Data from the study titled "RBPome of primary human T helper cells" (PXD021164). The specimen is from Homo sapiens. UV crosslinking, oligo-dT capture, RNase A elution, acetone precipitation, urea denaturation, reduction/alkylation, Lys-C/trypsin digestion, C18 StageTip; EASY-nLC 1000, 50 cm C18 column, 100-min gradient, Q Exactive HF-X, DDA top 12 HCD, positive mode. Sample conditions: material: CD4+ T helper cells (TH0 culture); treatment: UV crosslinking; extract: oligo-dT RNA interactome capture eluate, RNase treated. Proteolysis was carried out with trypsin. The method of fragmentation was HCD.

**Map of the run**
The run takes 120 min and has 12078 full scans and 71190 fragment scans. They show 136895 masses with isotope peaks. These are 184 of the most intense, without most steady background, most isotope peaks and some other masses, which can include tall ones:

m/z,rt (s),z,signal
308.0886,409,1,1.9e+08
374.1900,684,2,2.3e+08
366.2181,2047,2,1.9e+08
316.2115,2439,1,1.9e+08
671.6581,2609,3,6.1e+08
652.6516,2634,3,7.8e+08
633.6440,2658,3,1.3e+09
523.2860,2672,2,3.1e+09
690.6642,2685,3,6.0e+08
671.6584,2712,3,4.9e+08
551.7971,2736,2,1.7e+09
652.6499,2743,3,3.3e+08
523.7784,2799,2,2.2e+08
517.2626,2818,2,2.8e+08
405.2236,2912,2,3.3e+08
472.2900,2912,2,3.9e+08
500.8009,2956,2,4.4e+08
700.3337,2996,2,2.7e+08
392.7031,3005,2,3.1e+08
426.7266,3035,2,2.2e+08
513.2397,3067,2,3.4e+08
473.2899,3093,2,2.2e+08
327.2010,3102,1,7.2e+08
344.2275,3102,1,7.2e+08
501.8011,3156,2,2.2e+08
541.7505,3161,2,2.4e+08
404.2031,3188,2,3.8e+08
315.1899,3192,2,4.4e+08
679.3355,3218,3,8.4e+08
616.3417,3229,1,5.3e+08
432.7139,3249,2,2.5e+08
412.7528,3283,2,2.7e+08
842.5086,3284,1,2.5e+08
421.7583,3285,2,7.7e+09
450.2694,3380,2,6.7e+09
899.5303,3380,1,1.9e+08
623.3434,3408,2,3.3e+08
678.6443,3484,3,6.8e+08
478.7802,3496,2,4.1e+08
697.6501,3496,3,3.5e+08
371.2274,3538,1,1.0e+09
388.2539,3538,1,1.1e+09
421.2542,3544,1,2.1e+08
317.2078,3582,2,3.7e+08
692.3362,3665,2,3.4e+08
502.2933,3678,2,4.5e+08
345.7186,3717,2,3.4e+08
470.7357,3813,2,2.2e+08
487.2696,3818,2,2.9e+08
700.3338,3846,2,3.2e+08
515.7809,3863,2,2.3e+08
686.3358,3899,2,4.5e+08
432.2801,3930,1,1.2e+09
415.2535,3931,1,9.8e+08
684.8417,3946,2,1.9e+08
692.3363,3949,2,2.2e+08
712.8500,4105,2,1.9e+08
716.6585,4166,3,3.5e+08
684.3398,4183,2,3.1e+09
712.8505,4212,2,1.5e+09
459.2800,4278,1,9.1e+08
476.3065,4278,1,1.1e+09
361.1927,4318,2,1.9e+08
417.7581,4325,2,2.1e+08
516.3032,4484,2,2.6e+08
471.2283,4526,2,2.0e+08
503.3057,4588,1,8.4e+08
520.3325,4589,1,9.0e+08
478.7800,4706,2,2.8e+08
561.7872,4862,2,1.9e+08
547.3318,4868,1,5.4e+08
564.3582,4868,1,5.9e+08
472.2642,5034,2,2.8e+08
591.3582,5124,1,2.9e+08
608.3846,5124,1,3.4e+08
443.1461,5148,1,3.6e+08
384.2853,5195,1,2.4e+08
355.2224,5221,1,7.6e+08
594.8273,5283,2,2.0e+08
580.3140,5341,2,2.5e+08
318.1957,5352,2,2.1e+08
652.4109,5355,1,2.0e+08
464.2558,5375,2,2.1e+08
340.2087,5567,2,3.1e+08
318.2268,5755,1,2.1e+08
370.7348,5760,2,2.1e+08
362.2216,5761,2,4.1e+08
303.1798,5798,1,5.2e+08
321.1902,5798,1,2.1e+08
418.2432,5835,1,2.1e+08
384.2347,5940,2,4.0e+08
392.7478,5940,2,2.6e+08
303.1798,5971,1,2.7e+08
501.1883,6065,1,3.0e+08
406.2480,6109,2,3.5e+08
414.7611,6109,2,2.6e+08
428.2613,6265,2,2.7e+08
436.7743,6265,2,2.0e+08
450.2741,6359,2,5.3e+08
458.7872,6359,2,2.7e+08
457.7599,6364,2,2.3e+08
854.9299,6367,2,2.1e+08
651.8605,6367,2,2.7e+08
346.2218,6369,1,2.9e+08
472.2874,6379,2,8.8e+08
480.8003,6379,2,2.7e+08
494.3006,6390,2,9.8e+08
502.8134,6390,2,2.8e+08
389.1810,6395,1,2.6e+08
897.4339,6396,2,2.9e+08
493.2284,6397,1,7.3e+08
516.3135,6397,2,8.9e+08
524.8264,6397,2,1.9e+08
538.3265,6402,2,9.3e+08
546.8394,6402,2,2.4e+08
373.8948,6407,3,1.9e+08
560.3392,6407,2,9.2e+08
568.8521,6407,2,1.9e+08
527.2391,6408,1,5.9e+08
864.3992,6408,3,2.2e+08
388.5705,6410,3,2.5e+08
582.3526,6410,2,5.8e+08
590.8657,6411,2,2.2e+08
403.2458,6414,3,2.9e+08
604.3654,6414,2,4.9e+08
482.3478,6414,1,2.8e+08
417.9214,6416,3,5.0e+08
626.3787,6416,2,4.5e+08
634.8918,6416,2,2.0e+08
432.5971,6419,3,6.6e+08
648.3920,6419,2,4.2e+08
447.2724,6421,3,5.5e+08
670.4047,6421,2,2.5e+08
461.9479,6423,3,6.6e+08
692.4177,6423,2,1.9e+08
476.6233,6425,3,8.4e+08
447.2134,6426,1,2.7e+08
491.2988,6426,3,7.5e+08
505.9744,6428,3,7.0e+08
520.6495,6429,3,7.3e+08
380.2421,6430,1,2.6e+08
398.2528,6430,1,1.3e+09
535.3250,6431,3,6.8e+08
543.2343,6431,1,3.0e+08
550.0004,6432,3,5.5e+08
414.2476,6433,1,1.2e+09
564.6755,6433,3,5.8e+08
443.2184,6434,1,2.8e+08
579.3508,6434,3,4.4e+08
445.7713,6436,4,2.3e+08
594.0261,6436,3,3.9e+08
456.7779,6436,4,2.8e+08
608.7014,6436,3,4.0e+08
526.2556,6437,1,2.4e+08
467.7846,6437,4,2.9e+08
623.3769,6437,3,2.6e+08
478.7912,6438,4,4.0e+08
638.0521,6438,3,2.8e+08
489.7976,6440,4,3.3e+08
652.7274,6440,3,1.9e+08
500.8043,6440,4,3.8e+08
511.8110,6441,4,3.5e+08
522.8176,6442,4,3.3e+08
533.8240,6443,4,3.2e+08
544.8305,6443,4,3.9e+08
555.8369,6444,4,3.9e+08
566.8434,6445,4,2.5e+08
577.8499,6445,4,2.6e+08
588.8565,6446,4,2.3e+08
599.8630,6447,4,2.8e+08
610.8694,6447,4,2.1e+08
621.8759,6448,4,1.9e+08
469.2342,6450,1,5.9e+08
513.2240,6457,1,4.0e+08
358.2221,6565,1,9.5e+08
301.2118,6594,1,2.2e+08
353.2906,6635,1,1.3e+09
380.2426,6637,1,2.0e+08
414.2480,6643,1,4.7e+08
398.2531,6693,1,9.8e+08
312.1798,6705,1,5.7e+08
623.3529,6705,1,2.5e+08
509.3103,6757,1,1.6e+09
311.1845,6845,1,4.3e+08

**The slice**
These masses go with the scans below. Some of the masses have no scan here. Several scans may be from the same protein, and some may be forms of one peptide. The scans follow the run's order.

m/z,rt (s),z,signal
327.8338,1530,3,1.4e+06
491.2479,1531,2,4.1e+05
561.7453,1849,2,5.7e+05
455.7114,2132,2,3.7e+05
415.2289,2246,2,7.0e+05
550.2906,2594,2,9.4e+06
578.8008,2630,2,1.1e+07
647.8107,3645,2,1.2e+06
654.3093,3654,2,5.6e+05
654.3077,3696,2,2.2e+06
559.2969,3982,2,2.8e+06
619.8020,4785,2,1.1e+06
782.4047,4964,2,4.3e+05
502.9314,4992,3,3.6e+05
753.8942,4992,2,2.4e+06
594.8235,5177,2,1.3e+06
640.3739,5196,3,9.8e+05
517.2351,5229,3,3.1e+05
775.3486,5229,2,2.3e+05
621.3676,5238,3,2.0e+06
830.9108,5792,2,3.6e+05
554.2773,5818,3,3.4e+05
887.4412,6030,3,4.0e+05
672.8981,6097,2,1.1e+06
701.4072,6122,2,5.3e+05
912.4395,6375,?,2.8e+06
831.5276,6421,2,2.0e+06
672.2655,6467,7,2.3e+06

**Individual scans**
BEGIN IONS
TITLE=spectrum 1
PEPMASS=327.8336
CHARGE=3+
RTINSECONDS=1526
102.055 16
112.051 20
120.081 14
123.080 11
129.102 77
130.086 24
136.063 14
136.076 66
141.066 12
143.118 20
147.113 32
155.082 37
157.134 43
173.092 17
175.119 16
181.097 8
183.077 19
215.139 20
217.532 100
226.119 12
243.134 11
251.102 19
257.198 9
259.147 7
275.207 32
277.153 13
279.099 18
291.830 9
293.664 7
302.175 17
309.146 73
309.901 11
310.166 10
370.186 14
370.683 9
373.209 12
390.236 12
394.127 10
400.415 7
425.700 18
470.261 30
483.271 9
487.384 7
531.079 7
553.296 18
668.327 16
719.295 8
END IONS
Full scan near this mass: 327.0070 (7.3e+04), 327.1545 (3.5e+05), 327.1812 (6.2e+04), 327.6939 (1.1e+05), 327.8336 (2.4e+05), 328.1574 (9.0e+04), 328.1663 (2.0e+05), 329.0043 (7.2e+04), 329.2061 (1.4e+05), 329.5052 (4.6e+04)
Ion assignments: 102.06: imm(E); 129.10: y1-H2O; 130.09: y1-NH3; 136.08: imm(Y); 147.11: y1; 215.14: a2; 243.13: b2; 257.20: y2-H2O; 275.21: y2; 277.15: y4^2+; 370.19: y6^2+; 373.21: y3-NH3; 390.24: y3; 394.13: DYD internal; 425.70: y7-H2O^2+; 553.30: y4; 668.33: y5
Proposed peptide: LEADYDKK, 99%

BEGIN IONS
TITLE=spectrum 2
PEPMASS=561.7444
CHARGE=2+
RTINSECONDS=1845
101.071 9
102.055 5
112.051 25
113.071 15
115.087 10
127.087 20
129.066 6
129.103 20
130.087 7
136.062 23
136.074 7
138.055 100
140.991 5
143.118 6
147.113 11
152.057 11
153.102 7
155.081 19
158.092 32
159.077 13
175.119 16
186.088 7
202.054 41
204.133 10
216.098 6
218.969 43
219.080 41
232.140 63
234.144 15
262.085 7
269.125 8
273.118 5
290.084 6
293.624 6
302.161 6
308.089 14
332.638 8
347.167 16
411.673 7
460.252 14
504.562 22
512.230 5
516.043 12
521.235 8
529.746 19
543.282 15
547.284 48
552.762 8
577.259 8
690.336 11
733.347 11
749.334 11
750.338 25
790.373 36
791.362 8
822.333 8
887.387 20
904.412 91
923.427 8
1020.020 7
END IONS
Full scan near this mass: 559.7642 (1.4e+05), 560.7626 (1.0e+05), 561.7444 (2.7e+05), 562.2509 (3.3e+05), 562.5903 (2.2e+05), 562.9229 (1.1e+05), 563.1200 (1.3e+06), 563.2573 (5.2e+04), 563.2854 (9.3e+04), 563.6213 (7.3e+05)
Ion assignments: 155.08: b2-CH4SO; 158.09: y1-NH3; 175.12: y1; 219.08: b2; 232.14: y2; 269.13: b3-CH4SO; 347.17: y3; 460.25: y4; 529.75: precursor-CH4SO^2+; 547.28: y5; 733.35: y6; 790.37: y7; 887.39: y8-NH3; 904.41: y8
Proposed peptide: AM[Oxidation]NGE[Carbamidomethyl]SLDGR, 90%

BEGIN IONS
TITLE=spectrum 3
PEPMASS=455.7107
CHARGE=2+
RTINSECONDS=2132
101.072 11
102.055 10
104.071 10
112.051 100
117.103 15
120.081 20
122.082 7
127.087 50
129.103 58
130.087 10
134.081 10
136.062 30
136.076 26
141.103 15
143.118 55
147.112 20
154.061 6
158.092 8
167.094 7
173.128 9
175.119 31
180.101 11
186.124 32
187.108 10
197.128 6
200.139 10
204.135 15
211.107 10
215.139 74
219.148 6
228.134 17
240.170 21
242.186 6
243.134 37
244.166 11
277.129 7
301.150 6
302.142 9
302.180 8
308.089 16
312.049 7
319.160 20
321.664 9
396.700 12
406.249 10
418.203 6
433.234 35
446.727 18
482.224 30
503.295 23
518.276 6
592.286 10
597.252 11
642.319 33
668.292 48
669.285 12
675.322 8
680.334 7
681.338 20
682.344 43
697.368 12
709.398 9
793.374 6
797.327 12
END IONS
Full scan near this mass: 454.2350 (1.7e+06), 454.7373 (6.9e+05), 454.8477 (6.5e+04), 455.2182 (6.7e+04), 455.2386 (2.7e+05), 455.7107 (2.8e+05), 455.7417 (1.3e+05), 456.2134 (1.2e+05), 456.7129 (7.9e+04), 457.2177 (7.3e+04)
Relative to scan 1, this peptide measures about 71.07 Da lighter. Recurring here: scan 1's b2 and y1. Shifted by that mass: scan 1's y3 to 319.16 (y2 here), y4 to 482.22 (y3 here), y5 to 597.25 (y4 here).
Ion assignments: 102.06: imm(E); 129.10: y1-H2O; 130.09: y1-NH3; 136.08: imm(Y); 147.11: y1; 215.14: a2; 243.13: b2; 301.15: y2-H2O; 319.16: y2; 482.22: y3; 597.25: y4; 668.29: y5; 797.33: y6
Proposed peptide: LEADYD[Carbamidomethyl]K, 70%

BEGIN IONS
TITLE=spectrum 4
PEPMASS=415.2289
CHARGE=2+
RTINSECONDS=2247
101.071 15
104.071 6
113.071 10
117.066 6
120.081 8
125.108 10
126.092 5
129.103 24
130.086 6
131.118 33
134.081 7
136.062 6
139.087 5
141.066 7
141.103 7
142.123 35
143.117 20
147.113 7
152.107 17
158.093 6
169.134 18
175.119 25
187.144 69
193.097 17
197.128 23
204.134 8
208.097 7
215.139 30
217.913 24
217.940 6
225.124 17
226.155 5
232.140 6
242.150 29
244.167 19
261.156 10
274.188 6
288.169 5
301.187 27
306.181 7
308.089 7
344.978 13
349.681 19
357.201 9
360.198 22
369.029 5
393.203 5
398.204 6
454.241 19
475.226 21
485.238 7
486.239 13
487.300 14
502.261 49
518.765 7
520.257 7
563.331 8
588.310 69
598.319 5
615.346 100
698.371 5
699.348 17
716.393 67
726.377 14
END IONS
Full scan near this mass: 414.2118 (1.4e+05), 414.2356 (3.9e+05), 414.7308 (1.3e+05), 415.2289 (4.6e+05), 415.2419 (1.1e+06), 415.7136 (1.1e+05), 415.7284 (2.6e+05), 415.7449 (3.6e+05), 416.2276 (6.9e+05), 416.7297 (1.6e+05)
Ion assignments: 101.07: a1; 158.09: y1-NH3; 175.12: y1; 232.14: y2; 242.15: b2; 485.24: b4; 588.31: y5; 598.32: b5
Proposed peptide: [Carbamidomethyl]-ALNELGR, 35%

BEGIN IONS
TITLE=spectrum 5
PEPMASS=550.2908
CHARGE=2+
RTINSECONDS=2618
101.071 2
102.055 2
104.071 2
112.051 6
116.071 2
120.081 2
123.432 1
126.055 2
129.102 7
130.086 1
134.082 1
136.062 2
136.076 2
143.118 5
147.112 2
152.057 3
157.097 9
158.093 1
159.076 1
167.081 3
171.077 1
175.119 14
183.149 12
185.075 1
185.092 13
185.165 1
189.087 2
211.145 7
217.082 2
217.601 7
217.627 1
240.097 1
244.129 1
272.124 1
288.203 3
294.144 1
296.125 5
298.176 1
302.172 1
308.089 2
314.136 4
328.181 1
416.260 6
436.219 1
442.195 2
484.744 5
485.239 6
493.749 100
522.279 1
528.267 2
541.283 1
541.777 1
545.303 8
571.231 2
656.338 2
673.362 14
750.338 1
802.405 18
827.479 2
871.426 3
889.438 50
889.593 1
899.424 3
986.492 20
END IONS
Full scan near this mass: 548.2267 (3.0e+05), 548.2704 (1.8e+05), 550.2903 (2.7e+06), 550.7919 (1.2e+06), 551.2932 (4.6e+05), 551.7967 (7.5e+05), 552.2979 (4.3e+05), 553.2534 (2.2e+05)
Ion assignments: 101.07: imm(Q); 102.06: imm(E); 157.10: PS-CO internal; 158.09: y1-NH3; 167.08: PS-H2O internal; 175.12: y1; 183.15: a2; 185.09: PS internal; 189.09: SE-CO internal; 211.15: b2; 217.08: SE internal; 288.20: y2; 296.13: PSE-H2O internal; 298.18: b3; 314.14: PSE internal; 328.18: y5-H2O^2+; 416.26: y3; 436.22: y7-H2O^2+; 442.20: PSEQ internal; 484.74: y8-H2O^2+; 485.24: y8-NH3^2+; 493.75: y8^2+; 541.28: precursor-H2O^2+; 541.78: precursor-NH3^2+; 545.30: y4; 656.34: y5-NH3; 673.36: y5; 802.41: y6; 871.43: y7-H2O; 889.44: y7; 986.49: y8
Proposed peptide: IPSEQEQLR, 99%

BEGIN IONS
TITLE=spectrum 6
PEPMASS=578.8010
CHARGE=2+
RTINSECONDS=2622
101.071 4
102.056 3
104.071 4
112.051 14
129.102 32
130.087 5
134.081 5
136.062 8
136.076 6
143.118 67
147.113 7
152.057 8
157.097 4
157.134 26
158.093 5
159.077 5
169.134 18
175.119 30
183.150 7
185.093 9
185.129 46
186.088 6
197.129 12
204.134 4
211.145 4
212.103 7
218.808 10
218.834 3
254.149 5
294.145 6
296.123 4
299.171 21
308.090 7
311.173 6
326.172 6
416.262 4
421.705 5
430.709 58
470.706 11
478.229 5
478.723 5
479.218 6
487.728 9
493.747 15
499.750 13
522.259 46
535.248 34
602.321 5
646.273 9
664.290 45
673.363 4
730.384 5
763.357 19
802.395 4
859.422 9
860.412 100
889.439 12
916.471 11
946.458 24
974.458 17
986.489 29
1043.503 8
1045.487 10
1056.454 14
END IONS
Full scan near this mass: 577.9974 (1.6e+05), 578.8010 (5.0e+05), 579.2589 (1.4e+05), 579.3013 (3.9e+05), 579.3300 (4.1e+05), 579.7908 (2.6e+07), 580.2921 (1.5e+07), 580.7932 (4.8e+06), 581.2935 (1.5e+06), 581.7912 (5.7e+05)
Compared with scan 5, the neutral mass is about 57.02 Da heavier. The peaks in common include that scan's b2, y1 and y3. Shifted by that mass: that scan's y4 to 602.32, y5 to 730.38, y6 to 859.42, y7 to 946.46, y8 to 1043.50.
Ion assignments: 101.07: imm(Q); 102.06: imm(E); 158.09: y1-NH3; 175.12: y1; 183.15: a2; 211.15: b2; 416.26: y3; 421.71: y6-NH3^2+; 522.26: y8^2+; 602.32: y4; 730.38: y5; 859.42: y6; 946.46: y7; 1043.50: y8
Proposed peptide: IPSEQE[Carbamidomethyl]QLR, 70%

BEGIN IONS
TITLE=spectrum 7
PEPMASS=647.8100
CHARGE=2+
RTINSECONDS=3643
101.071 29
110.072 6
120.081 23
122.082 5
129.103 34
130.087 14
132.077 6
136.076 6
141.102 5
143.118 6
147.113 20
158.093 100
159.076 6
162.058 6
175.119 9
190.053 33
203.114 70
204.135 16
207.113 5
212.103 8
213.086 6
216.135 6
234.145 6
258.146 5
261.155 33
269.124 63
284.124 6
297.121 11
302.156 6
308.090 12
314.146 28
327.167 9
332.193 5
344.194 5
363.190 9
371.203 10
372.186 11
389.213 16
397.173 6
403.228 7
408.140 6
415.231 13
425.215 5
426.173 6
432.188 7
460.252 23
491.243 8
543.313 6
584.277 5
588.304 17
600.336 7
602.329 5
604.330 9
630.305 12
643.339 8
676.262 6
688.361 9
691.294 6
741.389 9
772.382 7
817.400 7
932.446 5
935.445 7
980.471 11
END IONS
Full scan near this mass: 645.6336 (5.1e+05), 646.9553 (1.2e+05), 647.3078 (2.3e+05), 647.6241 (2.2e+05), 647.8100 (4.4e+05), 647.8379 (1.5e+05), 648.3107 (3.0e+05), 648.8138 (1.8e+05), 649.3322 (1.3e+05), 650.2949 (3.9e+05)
Ion assignments: 101.07: imm(Q); 110.07: imm(H); 129.10: y1-H2O; 130.09: y1-NH3; 147.11: y1; 258.15: y2-H2O; 363.19: y3; 371.20: y6^2+; 426.17: b3; 491.24: y4; 604.33: y5; 691.29: b5; 741.39: y6; 932.45: b7; 980.47: y8-NH3
Proposed peptide: [Gln->pyro-Glu]-QWQQHIQSEK, 90%

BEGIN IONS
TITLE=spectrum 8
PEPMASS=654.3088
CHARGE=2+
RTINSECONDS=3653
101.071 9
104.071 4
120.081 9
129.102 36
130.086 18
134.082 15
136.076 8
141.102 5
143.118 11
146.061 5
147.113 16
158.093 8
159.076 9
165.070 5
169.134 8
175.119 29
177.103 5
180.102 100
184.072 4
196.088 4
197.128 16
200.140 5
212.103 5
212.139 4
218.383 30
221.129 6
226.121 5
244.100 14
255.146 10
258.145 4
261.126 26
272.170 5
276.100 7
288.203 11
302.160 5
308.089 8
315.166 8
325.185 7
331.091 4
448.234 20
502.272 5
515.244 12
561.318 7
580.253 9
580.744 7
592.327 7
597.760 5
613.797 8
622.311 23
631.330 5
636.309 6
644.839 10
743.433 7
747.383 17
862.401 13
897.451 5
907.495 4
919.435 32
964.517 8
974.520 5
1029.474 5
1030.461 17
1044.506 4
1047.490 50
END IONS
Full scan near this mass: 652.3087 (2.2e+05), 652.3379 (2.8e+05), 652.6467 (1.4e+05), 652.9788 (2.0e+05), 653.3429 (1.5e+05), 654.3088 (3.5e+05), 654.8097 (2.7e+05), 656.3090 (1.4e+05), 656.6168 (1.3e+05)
Ion assignments: 101.07: imm(Q); 158.09: y1-NH3; 175.12: y1; 197.13: b2-CH4SO; 261.13: b2; 288.20: y2; 325.19: b3-CH4SO; 448.23: y3; 515.24: y8-H2O^2+; 561.32: y4; 597.76: y9^2+; 622.31: precursor-CH4SO^2+; 747.38: y5; 862.40: y6; 919.44: y7; 1029.47: y8-H2O; 1030.46: y8-NH3; 1047.49: y8
Proposed peptide: LM[Oxidation]QGDE[Carbamidomethyl]IC[Carbamidomethyl]LR, 75%

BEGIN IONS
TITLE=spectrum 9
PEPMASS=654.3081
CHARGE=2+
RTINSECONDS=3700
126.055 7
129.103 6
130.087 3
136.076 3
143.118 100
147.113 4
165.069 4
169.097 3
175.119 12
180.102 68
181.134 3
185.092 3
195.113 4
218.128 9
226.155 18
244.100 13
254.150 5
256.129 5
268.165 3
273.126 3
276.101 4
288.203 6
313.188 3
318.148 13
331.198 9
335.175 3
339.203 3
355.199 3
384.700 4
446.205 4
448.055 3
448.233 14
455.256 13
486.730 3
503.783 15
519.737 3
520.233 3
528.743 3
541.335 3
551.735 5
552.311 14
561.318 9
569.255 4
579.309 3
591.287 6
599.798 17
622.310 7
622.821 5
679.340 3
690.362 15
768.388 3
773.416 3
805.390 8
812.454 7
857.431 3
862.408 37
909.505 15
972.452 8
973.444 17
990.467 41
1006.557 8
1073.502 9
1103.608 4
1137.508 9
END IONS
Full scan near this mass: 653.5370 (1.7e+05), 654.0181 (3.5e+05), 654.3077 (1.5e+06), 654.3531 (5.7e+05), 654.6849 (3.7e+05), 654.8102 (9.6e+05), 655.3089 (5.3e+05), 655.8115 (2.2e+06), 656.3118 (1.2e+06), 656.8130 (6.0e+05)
Ion assignments: 143.12: a1; 175.12: y1; 254.15: b2-CH4SO; 276.10: M[Oxidation]Q internal; 288.20: y2; 318.15: b2; 446.21: b3; 448.23: y3; 486.73: y8-H2O^2+; 561.32: y4; 569.26: y9^2+; 622.31: precursor-CH4SO^2+; 690.36: y5; 805.39: y6; 862.41: y7; 972.45: y8-H2O; 973.44: y8-NH3; 990.47: y8; 1073.50: y9-CH4SO; 1137.51: y9
Proposed peptide: [Carbamidomethyl]-LM[Oxidation]QGDEIC[Carbamidomethyl]LR, 85%

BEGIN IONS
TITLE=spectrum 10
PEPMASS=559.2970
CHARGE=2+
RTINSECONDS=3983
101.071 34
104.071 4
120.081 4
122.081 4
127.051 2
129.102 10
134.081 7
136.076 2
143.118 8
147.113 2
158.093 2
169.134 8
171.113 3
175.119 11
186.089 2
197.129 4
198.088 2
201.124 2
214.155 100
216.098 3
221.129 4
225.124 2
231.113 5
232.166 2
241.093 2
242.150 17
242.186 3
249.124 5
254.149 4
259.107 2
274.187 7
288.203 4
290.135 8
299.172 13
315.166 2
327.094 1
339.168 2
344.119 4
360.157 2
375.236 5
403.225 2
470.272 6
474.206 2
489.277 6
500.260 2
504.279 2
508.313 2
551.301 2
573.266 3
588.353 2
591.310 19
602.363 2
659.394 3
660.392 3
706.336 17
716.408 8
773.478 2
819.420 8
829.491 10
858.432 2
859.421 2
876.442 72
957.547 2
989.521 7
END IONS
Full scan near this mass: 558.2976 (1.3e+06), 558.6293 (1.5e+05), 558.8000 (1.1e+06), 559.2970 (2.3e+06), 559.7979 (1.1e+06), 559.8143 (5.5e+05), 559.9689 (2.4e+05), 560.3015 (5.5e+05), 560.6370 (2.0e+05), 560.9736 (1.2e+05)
Ion assignments: 101.07: a1; 143.12: LG-CO internal; 158.09: y1-NH3; 171.11: LG internal; 175.12: y1; 201.12: SI internal; 214.16: a2; 242.15: b2; 288.20: y2; 299.17: b3; 375.24: y3; 504.28: y4; 591.31: y5; 706.34: y6; 819.42: y7; 858.43: y8-H2O; 859.42: y8-NH3; 876.44: y8; 989.52: y9
Proposed peptide: [Carbamidomethyl]-ALGLDSESIR, 75%

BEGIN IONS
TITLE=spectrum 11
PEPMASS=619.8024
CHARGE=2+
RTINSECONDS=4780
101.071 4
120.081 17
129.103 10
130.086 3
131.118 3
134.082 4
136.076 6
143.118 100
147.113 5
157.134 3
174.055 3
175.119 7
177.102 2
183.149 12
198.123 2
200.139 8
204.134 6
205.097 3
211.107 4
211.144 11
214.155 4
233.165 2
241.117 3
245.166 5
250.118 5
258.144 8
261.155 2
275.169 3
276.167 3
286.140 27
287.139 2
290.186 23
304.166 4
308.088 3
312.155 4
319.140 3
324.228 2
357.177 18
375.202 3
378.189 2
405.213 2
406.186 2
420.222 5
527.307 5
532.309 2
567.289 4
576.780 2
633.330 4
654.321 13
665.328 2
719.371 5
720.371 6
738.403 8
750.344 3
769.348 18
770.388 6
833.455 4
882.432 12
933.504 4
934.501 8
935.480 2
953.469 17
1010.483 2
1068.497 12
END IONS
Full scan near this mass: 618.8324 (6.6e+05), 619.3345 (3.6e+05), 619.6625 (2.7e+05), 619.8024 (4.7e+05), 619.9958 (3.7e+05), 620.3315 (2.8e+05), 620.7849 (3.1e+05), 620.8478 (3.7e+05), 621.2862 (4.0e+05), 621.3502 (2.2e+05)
Ion assignments: 120.08: imm(F); 143.12: a1; 175.12: y1; 177.10: FG-CO internal; 205.10: FG internal; 258.14: a2; 276.17: y2; 286.14: b2; 357.18: b3; 420.22: y4; 567.29: y5; 654.32: y6; 769.35: y7; 882.43: y8; 953.47: y9; 1068.50: y10
Proposed peptide: [Carbamidomethyl]-LDALDSFGSTR, 85%

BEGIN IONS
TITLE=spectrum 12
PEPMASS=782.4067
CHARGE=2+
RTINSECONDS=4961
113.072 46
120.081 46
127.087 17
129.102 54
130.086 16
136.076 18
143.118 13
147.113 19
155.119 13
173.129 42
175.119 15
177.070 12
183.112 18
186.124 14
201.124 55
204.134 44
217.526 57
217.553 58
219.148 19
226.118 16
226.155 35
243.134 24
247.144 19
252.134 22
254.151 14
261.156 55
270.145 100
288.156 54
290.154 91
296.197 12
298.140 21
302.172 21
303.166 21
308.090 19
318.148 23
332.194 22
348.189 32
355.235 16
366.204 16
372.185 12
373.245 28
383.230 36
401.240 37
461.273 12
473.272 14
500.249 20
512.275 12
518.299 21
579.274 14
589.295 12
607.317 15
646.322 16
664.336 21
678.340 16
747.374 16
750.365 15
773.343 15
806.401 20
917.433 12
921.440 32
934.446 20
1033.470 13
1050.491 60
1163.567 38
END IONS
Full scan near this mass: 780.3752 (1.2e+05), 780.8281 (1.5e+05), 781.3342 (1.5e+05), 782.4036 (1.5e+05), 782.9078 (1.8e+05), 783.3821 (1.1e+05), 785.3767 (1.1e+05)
Ion assignments: 120.08: imm(F); 129.10: y1-H2O; 130.09: y1-NH3; 147.11: y1; 173.13: a2; 183.11: b2-H2O; 186.12: y2-H2O; 201.12: b2; 204.13: y2; 270.15: b3-H2O; 288.16: b3; 332.19: y3; 373.25: a4; 383.23: b4-H2O; 401.24: b4; 607.32: y5; 921.44: y7; 1033.47: y8-NH3; 1050.49: y8; 1163.57: y9
Proposed peptide: ISSLLEE[Carbamidomethyl]QFQQGK, 60%

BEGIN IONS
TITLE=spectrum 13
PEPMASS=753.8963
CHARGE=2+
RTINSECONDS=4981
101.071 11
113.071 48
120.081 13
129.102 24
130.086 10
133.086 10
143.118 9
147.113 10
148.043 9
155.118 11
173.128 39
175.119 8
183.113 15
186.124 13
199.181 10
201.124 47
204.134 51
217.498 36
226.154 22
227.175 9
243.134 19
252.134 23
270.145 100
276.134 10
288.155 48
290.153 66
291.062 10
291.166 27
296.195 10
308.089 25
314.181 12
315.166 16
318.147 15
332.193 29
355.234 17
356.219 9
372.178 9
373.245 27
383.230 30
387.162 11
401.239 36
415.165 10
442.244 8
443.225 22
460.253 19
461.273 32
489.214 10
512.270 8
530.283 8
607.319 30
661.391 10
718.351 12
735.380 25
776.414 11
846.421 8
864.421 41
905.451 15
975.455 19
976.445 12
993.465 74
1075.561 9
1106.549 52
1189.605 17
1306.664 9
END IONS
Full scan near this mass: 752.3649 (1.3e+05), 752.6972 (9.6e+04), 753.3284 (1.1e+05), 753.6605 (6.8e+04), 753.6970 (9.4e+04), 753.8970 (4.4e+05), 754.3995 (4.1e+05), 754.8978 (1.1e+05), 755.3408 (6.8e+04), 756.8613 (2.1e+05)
Ion assignments: 101.07: imm(Q); 120.08: imm(F); 129.10: y1-H2O; 130.09: y1-NH3; 147.11: y1; 173.13: a2; 183.11: b2-H2O; 186.12: y2-H2O; 199.18: LL-CO internal; 201.12: b2; 204.13: y2; 227.18: LL internal; 243.13: LE internal; 270.15: b3-H2O; 276.13: QF internal; 288.16: b3; 314.18: y3-H2O; 315.17: y3-NH3; 332.19: y3; 356.22: LLE internal; 372.18: LEE internal; 373.25: a4; 383.23: b4-H2O; 401.24: b4; 442.24: y4-H2O; 443.23: y4-NH3; 460.25: y4; 607.32: y5; 718.35: y6-NH3; 735.38: y6; 864.42: y7; 975.46: y8-H2O; 976.45: y8-NH3; 993.47: y8; 1106.55: y9; 1306.66: y11
Proposed peptide: ISSLLEEQFQQGK, 99%

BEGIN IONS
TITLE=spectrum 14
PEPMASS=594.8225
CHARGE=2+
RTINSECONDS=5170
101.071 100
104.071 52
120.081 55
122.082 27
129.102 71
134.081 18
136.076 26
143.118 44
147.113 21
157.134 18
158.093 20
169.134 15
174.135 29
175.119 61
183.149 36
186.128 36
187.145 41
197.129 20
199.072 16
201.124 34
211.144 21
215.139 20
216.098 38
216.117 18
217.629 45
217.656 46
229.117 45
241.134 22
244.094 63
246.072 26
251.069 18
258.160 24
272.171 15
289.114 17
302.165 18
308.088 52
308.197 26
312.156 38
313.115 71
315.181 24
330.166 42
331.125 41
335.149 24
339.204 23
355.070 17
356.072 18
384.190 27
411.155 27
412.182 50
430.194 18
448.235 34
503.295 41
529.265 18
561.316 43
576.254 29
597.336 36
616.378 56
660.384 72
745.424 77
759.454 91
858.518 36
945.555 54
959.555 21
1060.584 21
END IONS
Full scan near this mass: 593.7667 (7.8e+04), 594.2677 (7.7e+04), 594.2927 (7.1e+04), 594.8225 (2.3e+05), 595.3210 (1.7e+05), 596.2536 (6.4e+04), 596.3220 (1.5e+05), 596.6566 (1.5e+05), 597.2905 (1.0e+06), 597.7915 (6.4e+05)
Ion assignments: 101.07: a1; 158.09: y1-NH3; 175.12: y1; 216.10: a2; 244.09: b2; 313.12: b3-H2O; 331.13: b3; 335.15: y2; 412.18: b4-H2O; 430.19: b4; 448.24: y3; 529.27: b5; 561.32: y4; 660.38: y5; 759.45: y6; 858.52: y7; 945.56: y8; 1060.58: y9
Proposed peptide: [Carbamidomethyl]-ADSVVVLLC[Carbamidomethyl]R, 90%

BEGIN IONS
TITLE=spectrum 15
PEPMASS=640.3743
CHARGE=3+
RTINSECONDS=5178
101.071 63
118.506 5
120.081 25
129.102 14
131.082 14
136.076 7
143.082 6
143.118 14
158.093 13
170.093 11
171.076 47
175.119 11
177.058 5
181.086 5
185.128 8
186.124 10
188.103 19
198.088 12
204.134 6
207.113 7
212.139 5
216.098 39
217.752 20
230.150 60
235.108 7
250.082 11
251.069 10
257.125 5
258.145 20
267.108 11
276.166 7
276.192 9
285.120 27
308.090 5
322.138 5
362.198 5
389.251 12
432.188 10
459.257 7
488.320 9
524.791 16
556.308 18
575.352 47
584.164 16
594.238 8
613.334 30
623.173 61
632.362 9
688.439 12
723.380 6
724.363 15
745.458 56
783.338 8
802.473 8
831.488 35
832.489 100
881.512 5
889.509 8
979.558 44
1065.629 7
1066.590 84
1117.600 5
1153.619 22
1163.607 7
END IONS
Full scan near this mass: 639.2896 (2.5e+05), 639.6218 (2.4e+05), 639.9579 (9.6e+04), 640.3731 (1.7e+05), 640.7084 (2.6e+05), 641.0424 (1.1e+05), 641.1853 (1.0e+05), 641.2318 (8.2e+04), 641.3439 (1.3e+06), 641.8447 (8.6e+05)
Ion assignments: 101.07: imm(Q); 129.10: y1-H2O; 131.08: a1; 186.12: y2-H2O; 204.13: y2; 230.15: a2; 258.15: b2; 362.20: y4; 459.26: y5; 556.31: y6; 613.33: y7; 723.38: y8-H2O; 724.36: y8-NH3; 831.49: y16^2+; 1065.63: b9
Proposed peptide: [Carbamidomethyl]-TVLQRPLSLIQGPPGTGK, 25%

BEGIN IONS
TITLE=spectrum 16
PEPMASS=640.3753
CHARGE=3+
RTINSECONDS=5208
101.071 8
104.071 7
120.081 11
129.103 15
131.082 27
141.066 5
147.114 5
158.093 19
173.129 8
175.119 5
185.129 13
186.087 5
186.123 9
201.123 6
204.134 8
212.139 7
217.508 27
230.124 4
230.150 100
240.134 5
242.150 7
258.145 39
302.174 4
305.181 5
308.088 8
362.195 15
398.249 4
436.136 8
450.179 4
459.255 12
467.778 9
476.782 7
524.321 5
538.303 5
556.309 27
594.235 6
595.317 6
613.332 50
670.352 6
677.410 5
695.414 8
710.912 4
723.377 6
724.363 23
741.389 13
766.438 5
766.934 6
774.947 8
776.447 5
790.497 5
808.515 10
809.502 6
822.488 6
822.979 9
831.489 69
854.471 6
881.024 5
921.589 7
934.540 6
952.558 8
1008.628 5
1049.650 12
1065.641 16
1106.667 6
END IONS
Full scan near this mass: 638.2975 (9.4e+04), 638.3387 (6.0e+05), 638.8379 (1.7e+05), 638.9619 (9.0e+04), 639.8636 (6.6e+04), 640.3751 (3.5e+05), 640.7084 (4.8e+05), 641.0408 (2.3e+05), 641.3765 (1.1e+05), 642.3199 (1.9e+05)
Ion assignments: 101.07: imm(Q); 129.10: y1-H2O; 131.08: a1; 147.11: y1; 158.09: QG-CO internal; 173.13: LS-CO internal; 186.09: QG internal; 186.12: y2-H2O; 201.12: LS internal; 204.13: y2; 230.15: a2; 240.13: b2-H2O; 242.15: LQ internal; 258.15: b2; 305.18: y3; 362.20: y8-H2O^2+; 398.25: LQR internal; 459.26: y5; 467.78: b8-H2O^2+; 476.78: b8^2+; 524.32: b9-H2O^2+; 538.30: y6-H2O; 556.31: y6; 595.32: y7-H2O; 613.33: y7; 710.91: y14^2+; 723.38: y8-H2O; 724.36: y8-NH3; 741.39: y8; 766.44: y15-NH3^2+; 766.93: y15-NH3^2+ 13C; 774.95: y15^2+; 822.49: y16-H2O^2+; 822.98: y16-NH3^2+; 831.49: y16^2+; 854.47: y9; 881.02: y17^2+; 934.54: b8-H2O; 952.56: b8; 1065.64: b9
Proposed peptide: [Carbamidomethyl]-TVLQRPLSLIQGPPGTGK, 75%

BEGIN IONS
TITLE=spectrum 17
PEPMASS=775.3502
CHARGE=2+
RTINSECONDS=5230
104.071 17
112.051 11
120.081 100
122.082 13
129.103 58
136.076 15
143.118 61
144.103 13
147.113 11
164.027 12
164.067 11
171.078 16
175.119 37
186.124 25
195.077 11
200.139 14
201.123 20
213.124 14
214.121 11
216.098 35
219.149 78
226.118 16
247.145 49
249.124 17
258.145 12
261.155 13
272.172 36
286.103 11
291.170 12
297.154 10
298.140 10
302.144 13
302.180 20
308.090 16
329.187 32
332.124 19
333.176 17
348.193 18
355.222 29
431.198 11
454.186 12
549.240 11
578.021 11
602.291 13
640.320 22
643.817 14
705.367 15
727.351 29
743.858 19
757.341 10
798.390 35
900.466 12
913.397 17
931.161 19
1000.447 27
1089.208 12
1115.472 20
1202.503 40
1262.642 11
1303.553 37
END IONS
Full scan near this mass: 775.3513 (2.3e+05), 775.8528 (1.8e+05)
Ion assignments: 120.08: imm(F); 175.12: y1; 216.10: ASG internal; 219.15: a2; 247.15: b2; 348.19: b3; 549.24: y10-H2O^2+; 640.32: y5; 727.35: y6; 798.39: y7; 1000.45: y9; 1115.47: y10; 1202.50: y11; 1303.55: y12
Proposed peptide: VFTSDSDASGW[Trp->Kynurenin]AFR, 85%

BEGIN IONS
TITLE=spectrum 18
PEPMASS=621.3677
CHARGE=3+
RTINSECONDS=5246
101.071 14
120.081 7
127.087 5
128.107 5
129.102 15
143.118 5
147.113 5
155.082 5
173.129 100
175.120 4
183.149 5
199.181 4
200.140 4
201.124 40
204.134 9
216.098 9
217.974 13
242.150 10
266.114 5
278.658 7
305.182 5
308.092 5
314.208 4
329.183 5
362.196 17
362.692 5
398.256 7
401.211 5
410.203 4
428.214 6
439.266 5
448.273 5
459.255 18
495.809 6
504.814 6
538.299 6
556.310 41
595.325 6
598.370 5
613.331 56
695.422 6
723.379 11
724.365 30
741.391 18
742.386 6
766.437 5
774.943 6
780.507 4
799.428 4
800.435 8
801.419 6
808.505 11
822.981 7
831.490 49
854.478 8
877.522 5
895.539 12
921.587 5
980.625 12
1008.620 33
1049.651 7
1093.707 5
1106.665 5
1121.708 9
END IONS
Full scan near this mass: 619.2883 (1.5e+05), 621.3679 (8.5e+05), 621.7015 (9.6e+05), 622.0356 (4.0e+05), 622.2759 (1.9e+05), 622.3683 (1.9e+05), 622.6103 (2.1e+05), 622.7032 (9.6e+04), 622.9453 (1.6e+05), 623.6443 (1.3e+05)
Ion assignments: 101.07: imm(Q); 127.09: GP-CO internal; 129.10: y1-H2O; 147.11: y1; 155.08: GP internal; 173.13: a2; 201.12: b2; 204.13: y2; 216.10: GTG internal; 242.15: LQ internal; 278.66: y6^2+; 305.18: y3; 314.21: b3; 362.20: y8-H2O^2+; 410.20: PPGTG internal; 439.27: b8-H2O^2+; 448.27: b8^2+; 459.26: y5; 495.81: b9-H2O^2+; 504.81: b9^2+; 538.30: y6-H2O; 556.31: y6; 595.33: y7-H2O; 598.37: b5; 613.33: y7; 695.42: b6; 723.38: y8-H2O; 724.37: y8-NH3; 741.39: y8; 766.44: y15-NH3^2+; 774.94: y15^2+; 780.51: a7; 808.51: b7; 822.98: y16-NH3^2+; 831.49: y16^2+; 854.48: y9; 877.52: b8-H2O; 895.54: b8; 980.63: a9; 1008.62: b9; 1093.71: a10; 1121.71: b10
Proposed peptide: TVLQRPLSLIQGPPGTGK, 99%

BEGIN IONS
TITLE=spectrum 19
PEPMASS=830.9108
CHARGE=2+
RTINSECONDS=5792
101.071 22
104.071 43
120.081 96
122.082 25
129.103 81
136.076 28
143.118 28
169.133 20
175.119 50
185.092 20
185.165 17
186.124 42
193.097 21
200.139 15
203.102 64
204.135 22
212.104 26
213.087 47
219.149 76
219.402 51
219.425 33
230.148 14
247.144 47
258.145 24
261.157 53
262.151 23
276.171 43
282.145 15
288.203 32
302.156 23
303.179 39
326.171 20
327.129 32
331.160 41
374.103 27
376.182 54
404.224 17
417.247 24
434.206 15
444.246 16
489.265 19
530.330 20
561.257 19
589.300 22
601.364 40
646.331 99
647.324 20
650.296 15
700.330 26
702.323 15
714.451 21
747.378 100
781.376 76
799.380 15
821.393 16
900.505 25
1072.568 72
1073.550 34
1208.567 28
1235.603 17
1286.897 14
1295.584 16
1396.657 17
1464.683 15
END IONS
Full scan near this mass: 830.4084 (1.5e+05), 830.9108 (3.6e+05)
Ion assignments: 136.08: imm(Y); 169.13: a2; 175.12: y1; 288.20: y2; 327.13: PDN internal; 417.25: y3; 530.33: y4; 601.36: y5; 714.45: y6; 781.38: y13^2+; 900.51: y7; 1072.57: y9; 1235.60: y10; 1464.68: y12
Proposed peptide: VPDNYGDE[Carbamidomethyl]IAIELR, 70%

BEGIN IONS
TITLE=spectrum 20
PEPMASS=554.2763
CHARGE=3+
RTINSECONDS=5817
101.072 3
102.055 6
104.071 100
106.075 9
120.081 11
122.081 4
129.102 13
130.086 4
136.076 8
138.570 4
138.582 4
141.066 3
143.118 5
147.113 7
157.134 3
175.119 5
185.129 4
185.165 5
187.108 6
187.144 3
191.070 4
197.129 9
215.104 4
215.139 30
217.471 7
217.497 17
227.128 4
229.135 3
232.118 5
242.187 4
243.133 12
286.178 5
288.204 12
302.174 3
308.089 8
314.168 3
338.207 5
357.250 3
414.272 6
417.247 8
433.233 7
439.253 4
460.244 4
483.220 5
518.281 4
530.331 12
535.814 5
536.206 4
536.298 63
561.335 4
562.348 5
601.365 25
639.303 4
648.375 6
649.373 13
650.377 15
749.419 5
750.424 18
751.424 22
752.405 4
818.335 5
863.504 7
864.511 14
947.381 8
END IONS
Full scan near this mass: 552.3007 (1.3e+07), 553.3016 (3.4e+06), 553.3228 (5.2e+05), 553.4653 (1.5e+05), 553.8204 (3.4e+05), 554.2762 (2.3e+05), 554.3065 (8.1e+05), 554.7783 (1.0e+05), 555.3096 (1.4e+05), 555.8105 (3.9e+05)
Ion assignments: 102.06: imm(E); 136.08: imm(Y); 175.12: y1; 197.13: b2; 288.20: y2; 417.25: y3; 483.22: b4; 530.33: y4; 601.37: y5; 818.34: b7; 947.38: b8
Proposed peptide: VPD[Carbamidomethyl]NYGDEIAIELR, 40% or [Carbamidomethyl]-VPDNYGDEIAIELR, 30% or VPDNYGD[Carbamidomethyl]EIAIELR, 5%

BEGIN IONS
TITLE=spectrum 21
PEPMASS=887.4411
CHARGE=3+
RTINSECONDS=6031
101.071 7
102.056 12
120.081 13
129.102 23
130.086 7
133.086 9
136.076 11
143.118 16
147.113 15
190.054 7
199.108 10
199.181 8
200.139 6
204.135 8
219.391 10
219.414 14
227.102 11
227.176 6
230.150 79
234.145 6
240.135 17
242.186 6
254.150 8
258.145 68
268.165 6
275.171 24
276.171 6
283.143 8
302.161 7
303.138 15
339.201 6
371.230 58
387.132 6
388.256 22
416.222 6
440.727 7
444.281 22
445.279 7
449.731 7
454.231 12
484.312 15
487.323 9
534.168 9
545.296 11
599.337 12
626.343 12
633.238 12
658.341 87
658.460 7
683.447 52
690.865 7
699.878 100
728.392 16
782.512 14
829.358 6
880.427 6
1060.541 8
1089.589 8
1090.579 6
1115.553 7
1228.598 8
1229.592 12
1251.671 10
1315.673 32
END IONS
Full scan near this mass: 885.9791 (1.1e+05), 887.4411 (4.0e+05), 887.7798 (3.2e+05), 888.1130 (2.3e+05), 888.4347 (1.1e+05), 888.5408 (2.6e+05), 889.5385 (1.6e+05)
Ion assignments: 101.07: imm(Q); 102.06: imm(E); 129.10: y1-H2O; 130.09: y1-NH3; 147.11: y1; 199.11: EP-CO internal; 199.18: IL-CO internal; 200.14: y2-H2O; 227.10: EP internal; 227.18: IL internal; 230.15: a2; 240.14: b2-H2O; 258.15: b2; 275.17: y3; 371.23: b3; 387.13: PEC[Carbamidomethyl] internal; 388.26: y4; 484.31: b4; 487.32: y5; 534.17: PEC[Carbamidomethyl]M[Oxidation] internal; 545.30: y10^2+; 599.34: b5; 626.34: y12-CH4SO^2+; 633.24: PEC[Carbamidomethyl]M[Oxidation]V internal; 658.34: y12^2+; 683.45: y7; 728.39: b6; 782.51: y8; 1089.59: y10; 1115.55: b10; 1251.67: y12-CH4SO; 1315.67: y12
Proposed peptide: [Carbamidomethyl]-SILIDESTQATEPEC[Carbamidomethyl]M[Oxidation]VPVVLGAK, 75%

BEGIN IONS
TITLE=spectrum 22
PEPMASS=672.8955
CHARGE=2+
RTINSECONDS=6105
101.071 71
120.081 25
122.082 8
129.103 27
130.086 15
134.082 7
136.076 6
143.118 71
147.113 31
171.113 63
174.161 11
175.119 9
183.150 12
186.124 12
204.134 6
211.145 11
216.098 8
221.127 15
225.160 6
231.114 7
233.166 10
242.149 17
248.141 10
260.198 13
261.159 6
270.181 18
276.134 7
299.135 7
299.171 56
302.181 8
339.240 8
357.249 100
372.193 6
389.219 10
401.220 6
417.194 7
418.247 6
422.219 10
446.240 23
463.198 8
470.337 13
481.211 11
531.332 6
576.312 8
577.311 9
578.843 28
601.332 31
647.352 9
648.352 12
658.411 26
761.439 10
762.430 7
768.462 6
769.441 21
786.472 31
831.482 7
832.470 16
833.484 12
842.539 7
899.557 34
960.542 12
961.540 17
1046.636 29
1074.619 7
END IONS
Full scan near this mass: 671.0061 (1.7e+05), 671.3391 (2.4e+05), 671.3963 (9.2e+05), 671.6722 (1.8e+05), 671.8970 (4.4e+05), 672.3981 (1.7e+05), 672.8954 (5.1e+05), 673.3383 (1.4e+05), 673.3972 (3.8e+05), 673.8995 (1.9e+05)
Ion assignments: 101.07: imm(Q); 120.08: imm(F); 129.10: y1-H2O; 130.09: y1-NH3; 143.12: a2; 147.11: y1; 171.11: b2; 183.15: LP-CO internal; 211.15: LP internal; 216.10: QS internal; 233.17: FI-CO internal; 242.15: LQ internal; 248.14: QF-CO internal; 260.20: y2; 261.16: FI internal; 276.13: QF internal; 299.17: b3; 339.24: y3-H2O; 357.25: y3; 389.22: LQF internal; 418.25: a4; 446.24: b4; 470.34: y4; 578.84: y10-H2O^2+; 658.41: y6; 768.46: y7-H2O; 769.44: y7-NH3; 786.47: y7; 899.56: y8
Proposed peptide: GLQFIQSTLPLK, 99%

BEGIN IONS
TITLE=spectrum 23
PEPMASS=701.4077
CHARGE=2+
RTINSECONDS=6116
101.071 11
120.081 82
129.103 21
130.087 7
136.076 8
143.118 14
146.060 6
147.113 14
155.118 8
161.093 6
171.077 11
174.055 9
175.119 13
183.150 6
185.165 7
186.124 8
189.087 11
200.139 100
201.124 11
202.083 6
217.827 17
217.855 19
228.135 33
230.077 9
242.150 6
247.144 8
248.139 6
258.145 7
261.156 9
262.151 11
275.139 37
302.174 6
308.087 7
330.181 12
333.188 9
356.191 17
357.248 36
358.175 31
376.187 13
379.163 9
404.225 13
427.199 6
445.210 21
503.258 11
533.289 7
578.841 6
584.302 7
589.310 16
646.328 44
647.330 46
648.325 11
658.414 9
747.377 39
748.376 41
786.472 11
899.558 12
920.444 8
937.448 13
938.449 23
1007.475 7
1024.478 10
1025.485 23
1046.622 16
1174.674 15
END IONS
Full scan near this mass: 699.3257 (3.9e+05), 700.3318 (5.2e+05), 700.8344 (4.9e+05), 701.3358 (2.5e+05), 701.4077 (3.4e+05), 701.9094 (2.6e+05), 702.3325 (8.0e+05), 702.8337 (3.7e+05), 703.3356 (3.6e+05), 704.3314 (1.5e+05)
Relative to scan 22, the neutral mass is about 57.02 Da heavier. Shared peaks include that scan's y1, y3, y6, y7 and y8. Moved by the same mass: that scan's b2 to 228.14, b3 to 356.19, b4 to 503.26.
Ion assignments: 101.07: imm(Q); 120.08: imm(F); 129.10: y1-H2O; 130.09: y1-NH3; 147.11: y1; 200.14: a2; 228.14: b2; 356.19: b3; 357.25: y3; 503.26: b4; 578.84: y10-H2O^2+; 658.41: y6; 786.47: y7; 899.56: y8; 1046.62: y9; 1174.67: y10
Proposed peptide: [Carbamidomethyl]-GLQFIQSTLPLK, 65%

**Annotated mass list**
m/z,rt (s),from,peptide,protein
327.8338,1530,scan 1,LEADYDKK,UPF1
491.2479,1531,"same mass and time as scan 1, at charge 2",LEADYDKK,UPF1
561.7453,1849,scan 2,AM[Oxidation]NGE[Carbamidomethyl]SLDGR,RBM3
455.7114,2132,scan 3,LEADYD[Carbamidomethyl]K (uncertain),"UPF1, if the peptide is right"
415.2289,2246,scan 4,[Carbamidomethyl]-ALNELGR (only a guess),"ZC3H7B, if the peptide is right"
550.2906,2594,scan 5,IPSEQEQLR,UPF1
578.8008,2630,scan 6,IPSEQE[Carbamidomethyl]QLR (uncertain),"UPF1, if the peptide is right"
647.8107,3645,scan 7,[Gln->pyro-Glu]-QWQQHIQSEK,ZC3H7B
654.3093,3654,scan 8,LM[Oxidation]QGDE[Carbamidomethyl]IC[Carbamidomethyl]LR (uncertain),"UPF1, if the peptide is right"
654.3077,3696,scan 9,[Carbamidomethyl]-LM[Oxidation]QGDEIC[Carbamidomethyl]LR,UPF1
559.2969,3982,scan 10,[Carbamidomethyl]-ALGLDSESIR (uncertain),"ZC3H7B, if the peptide is right"
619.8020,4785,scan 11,[Carbamidomethyl]-LDALDSFGSTR,ZC3H7B
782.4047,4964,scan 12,ISSLLEE[Carbamidomethyl]QFQQGK (uncertain),"RPS8, if the peptide is right"
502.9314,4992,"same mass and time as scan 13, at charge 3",ISSLLEEQFQQGK,RPS8
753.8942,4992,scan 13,ISSLLEEQFQQGK,RPS8
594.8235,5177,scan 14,[Carbamidomethyl]-ADSVVVLLC[Carbamidomethyl]R,UPF1
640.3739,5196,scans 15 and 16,[Carbamidomethyl]-TVLQRPLSLIQGPPGTGK (uncertain),"UPF1, if the peptide is right"
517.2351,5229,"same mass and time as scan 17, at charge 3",VFTSDSDASGW[Trp->Kynurenin]AFR,ZC3H7B
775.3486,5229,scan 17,VFTSDSDASGW[Trp->Kynurenin]AFR,ZC3H7B
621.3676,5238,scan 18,TVLQRPLSLIQGPPGTGK,UPF1
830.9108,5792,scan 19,VPDNYGDE[Carbamidomethyl]IAIELR (uncertain),"UPF1, if the peptide is right"
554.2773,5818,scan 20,VPD[Carbamidomethyl]NYGDEIAIELR (only a guess),"UPF1, if the peptide is right"
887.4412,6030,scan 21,[Carbamidomethyl]-SILIDESTQATEPEC[Carbamidomethyl]M[Oxidation]VPVVLGAK (uncertain),"UPF1, if the peptide is right"
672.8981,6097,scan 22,GLQFIQSTLPLK,ZC3H7B
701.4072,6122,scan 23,[Carbamidomethyl]-GLQFIQSTLPLK (uncertain),"ZC3H7B, if the peptide is right"
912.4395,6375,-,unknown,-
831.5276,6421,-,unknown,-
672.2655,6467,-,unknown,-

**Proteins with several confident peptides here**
- Scans 1, 5, 9, 14 and 18: 5 peptides of Regulator of nonsense transcripts 1 (UPF1, Q92900). These scans cover residues 201-210, 245-253, 312-319, 367-376 and 492-509 of its 1129 residues. Scans 3, 6, 8, 15, 16, 19, 20 and 21 may belong here too.
- Scans 7, 11, 17 and 22: 4 peptides of Zinc finger CCCH domain-containing protein 7B (ZC3H7B, Q9UGR2). These scans cover residues 13-24, 359-369, 856-865 and 870-883 of its 977 residues. Scans 4, 10 and 23 may belong here too.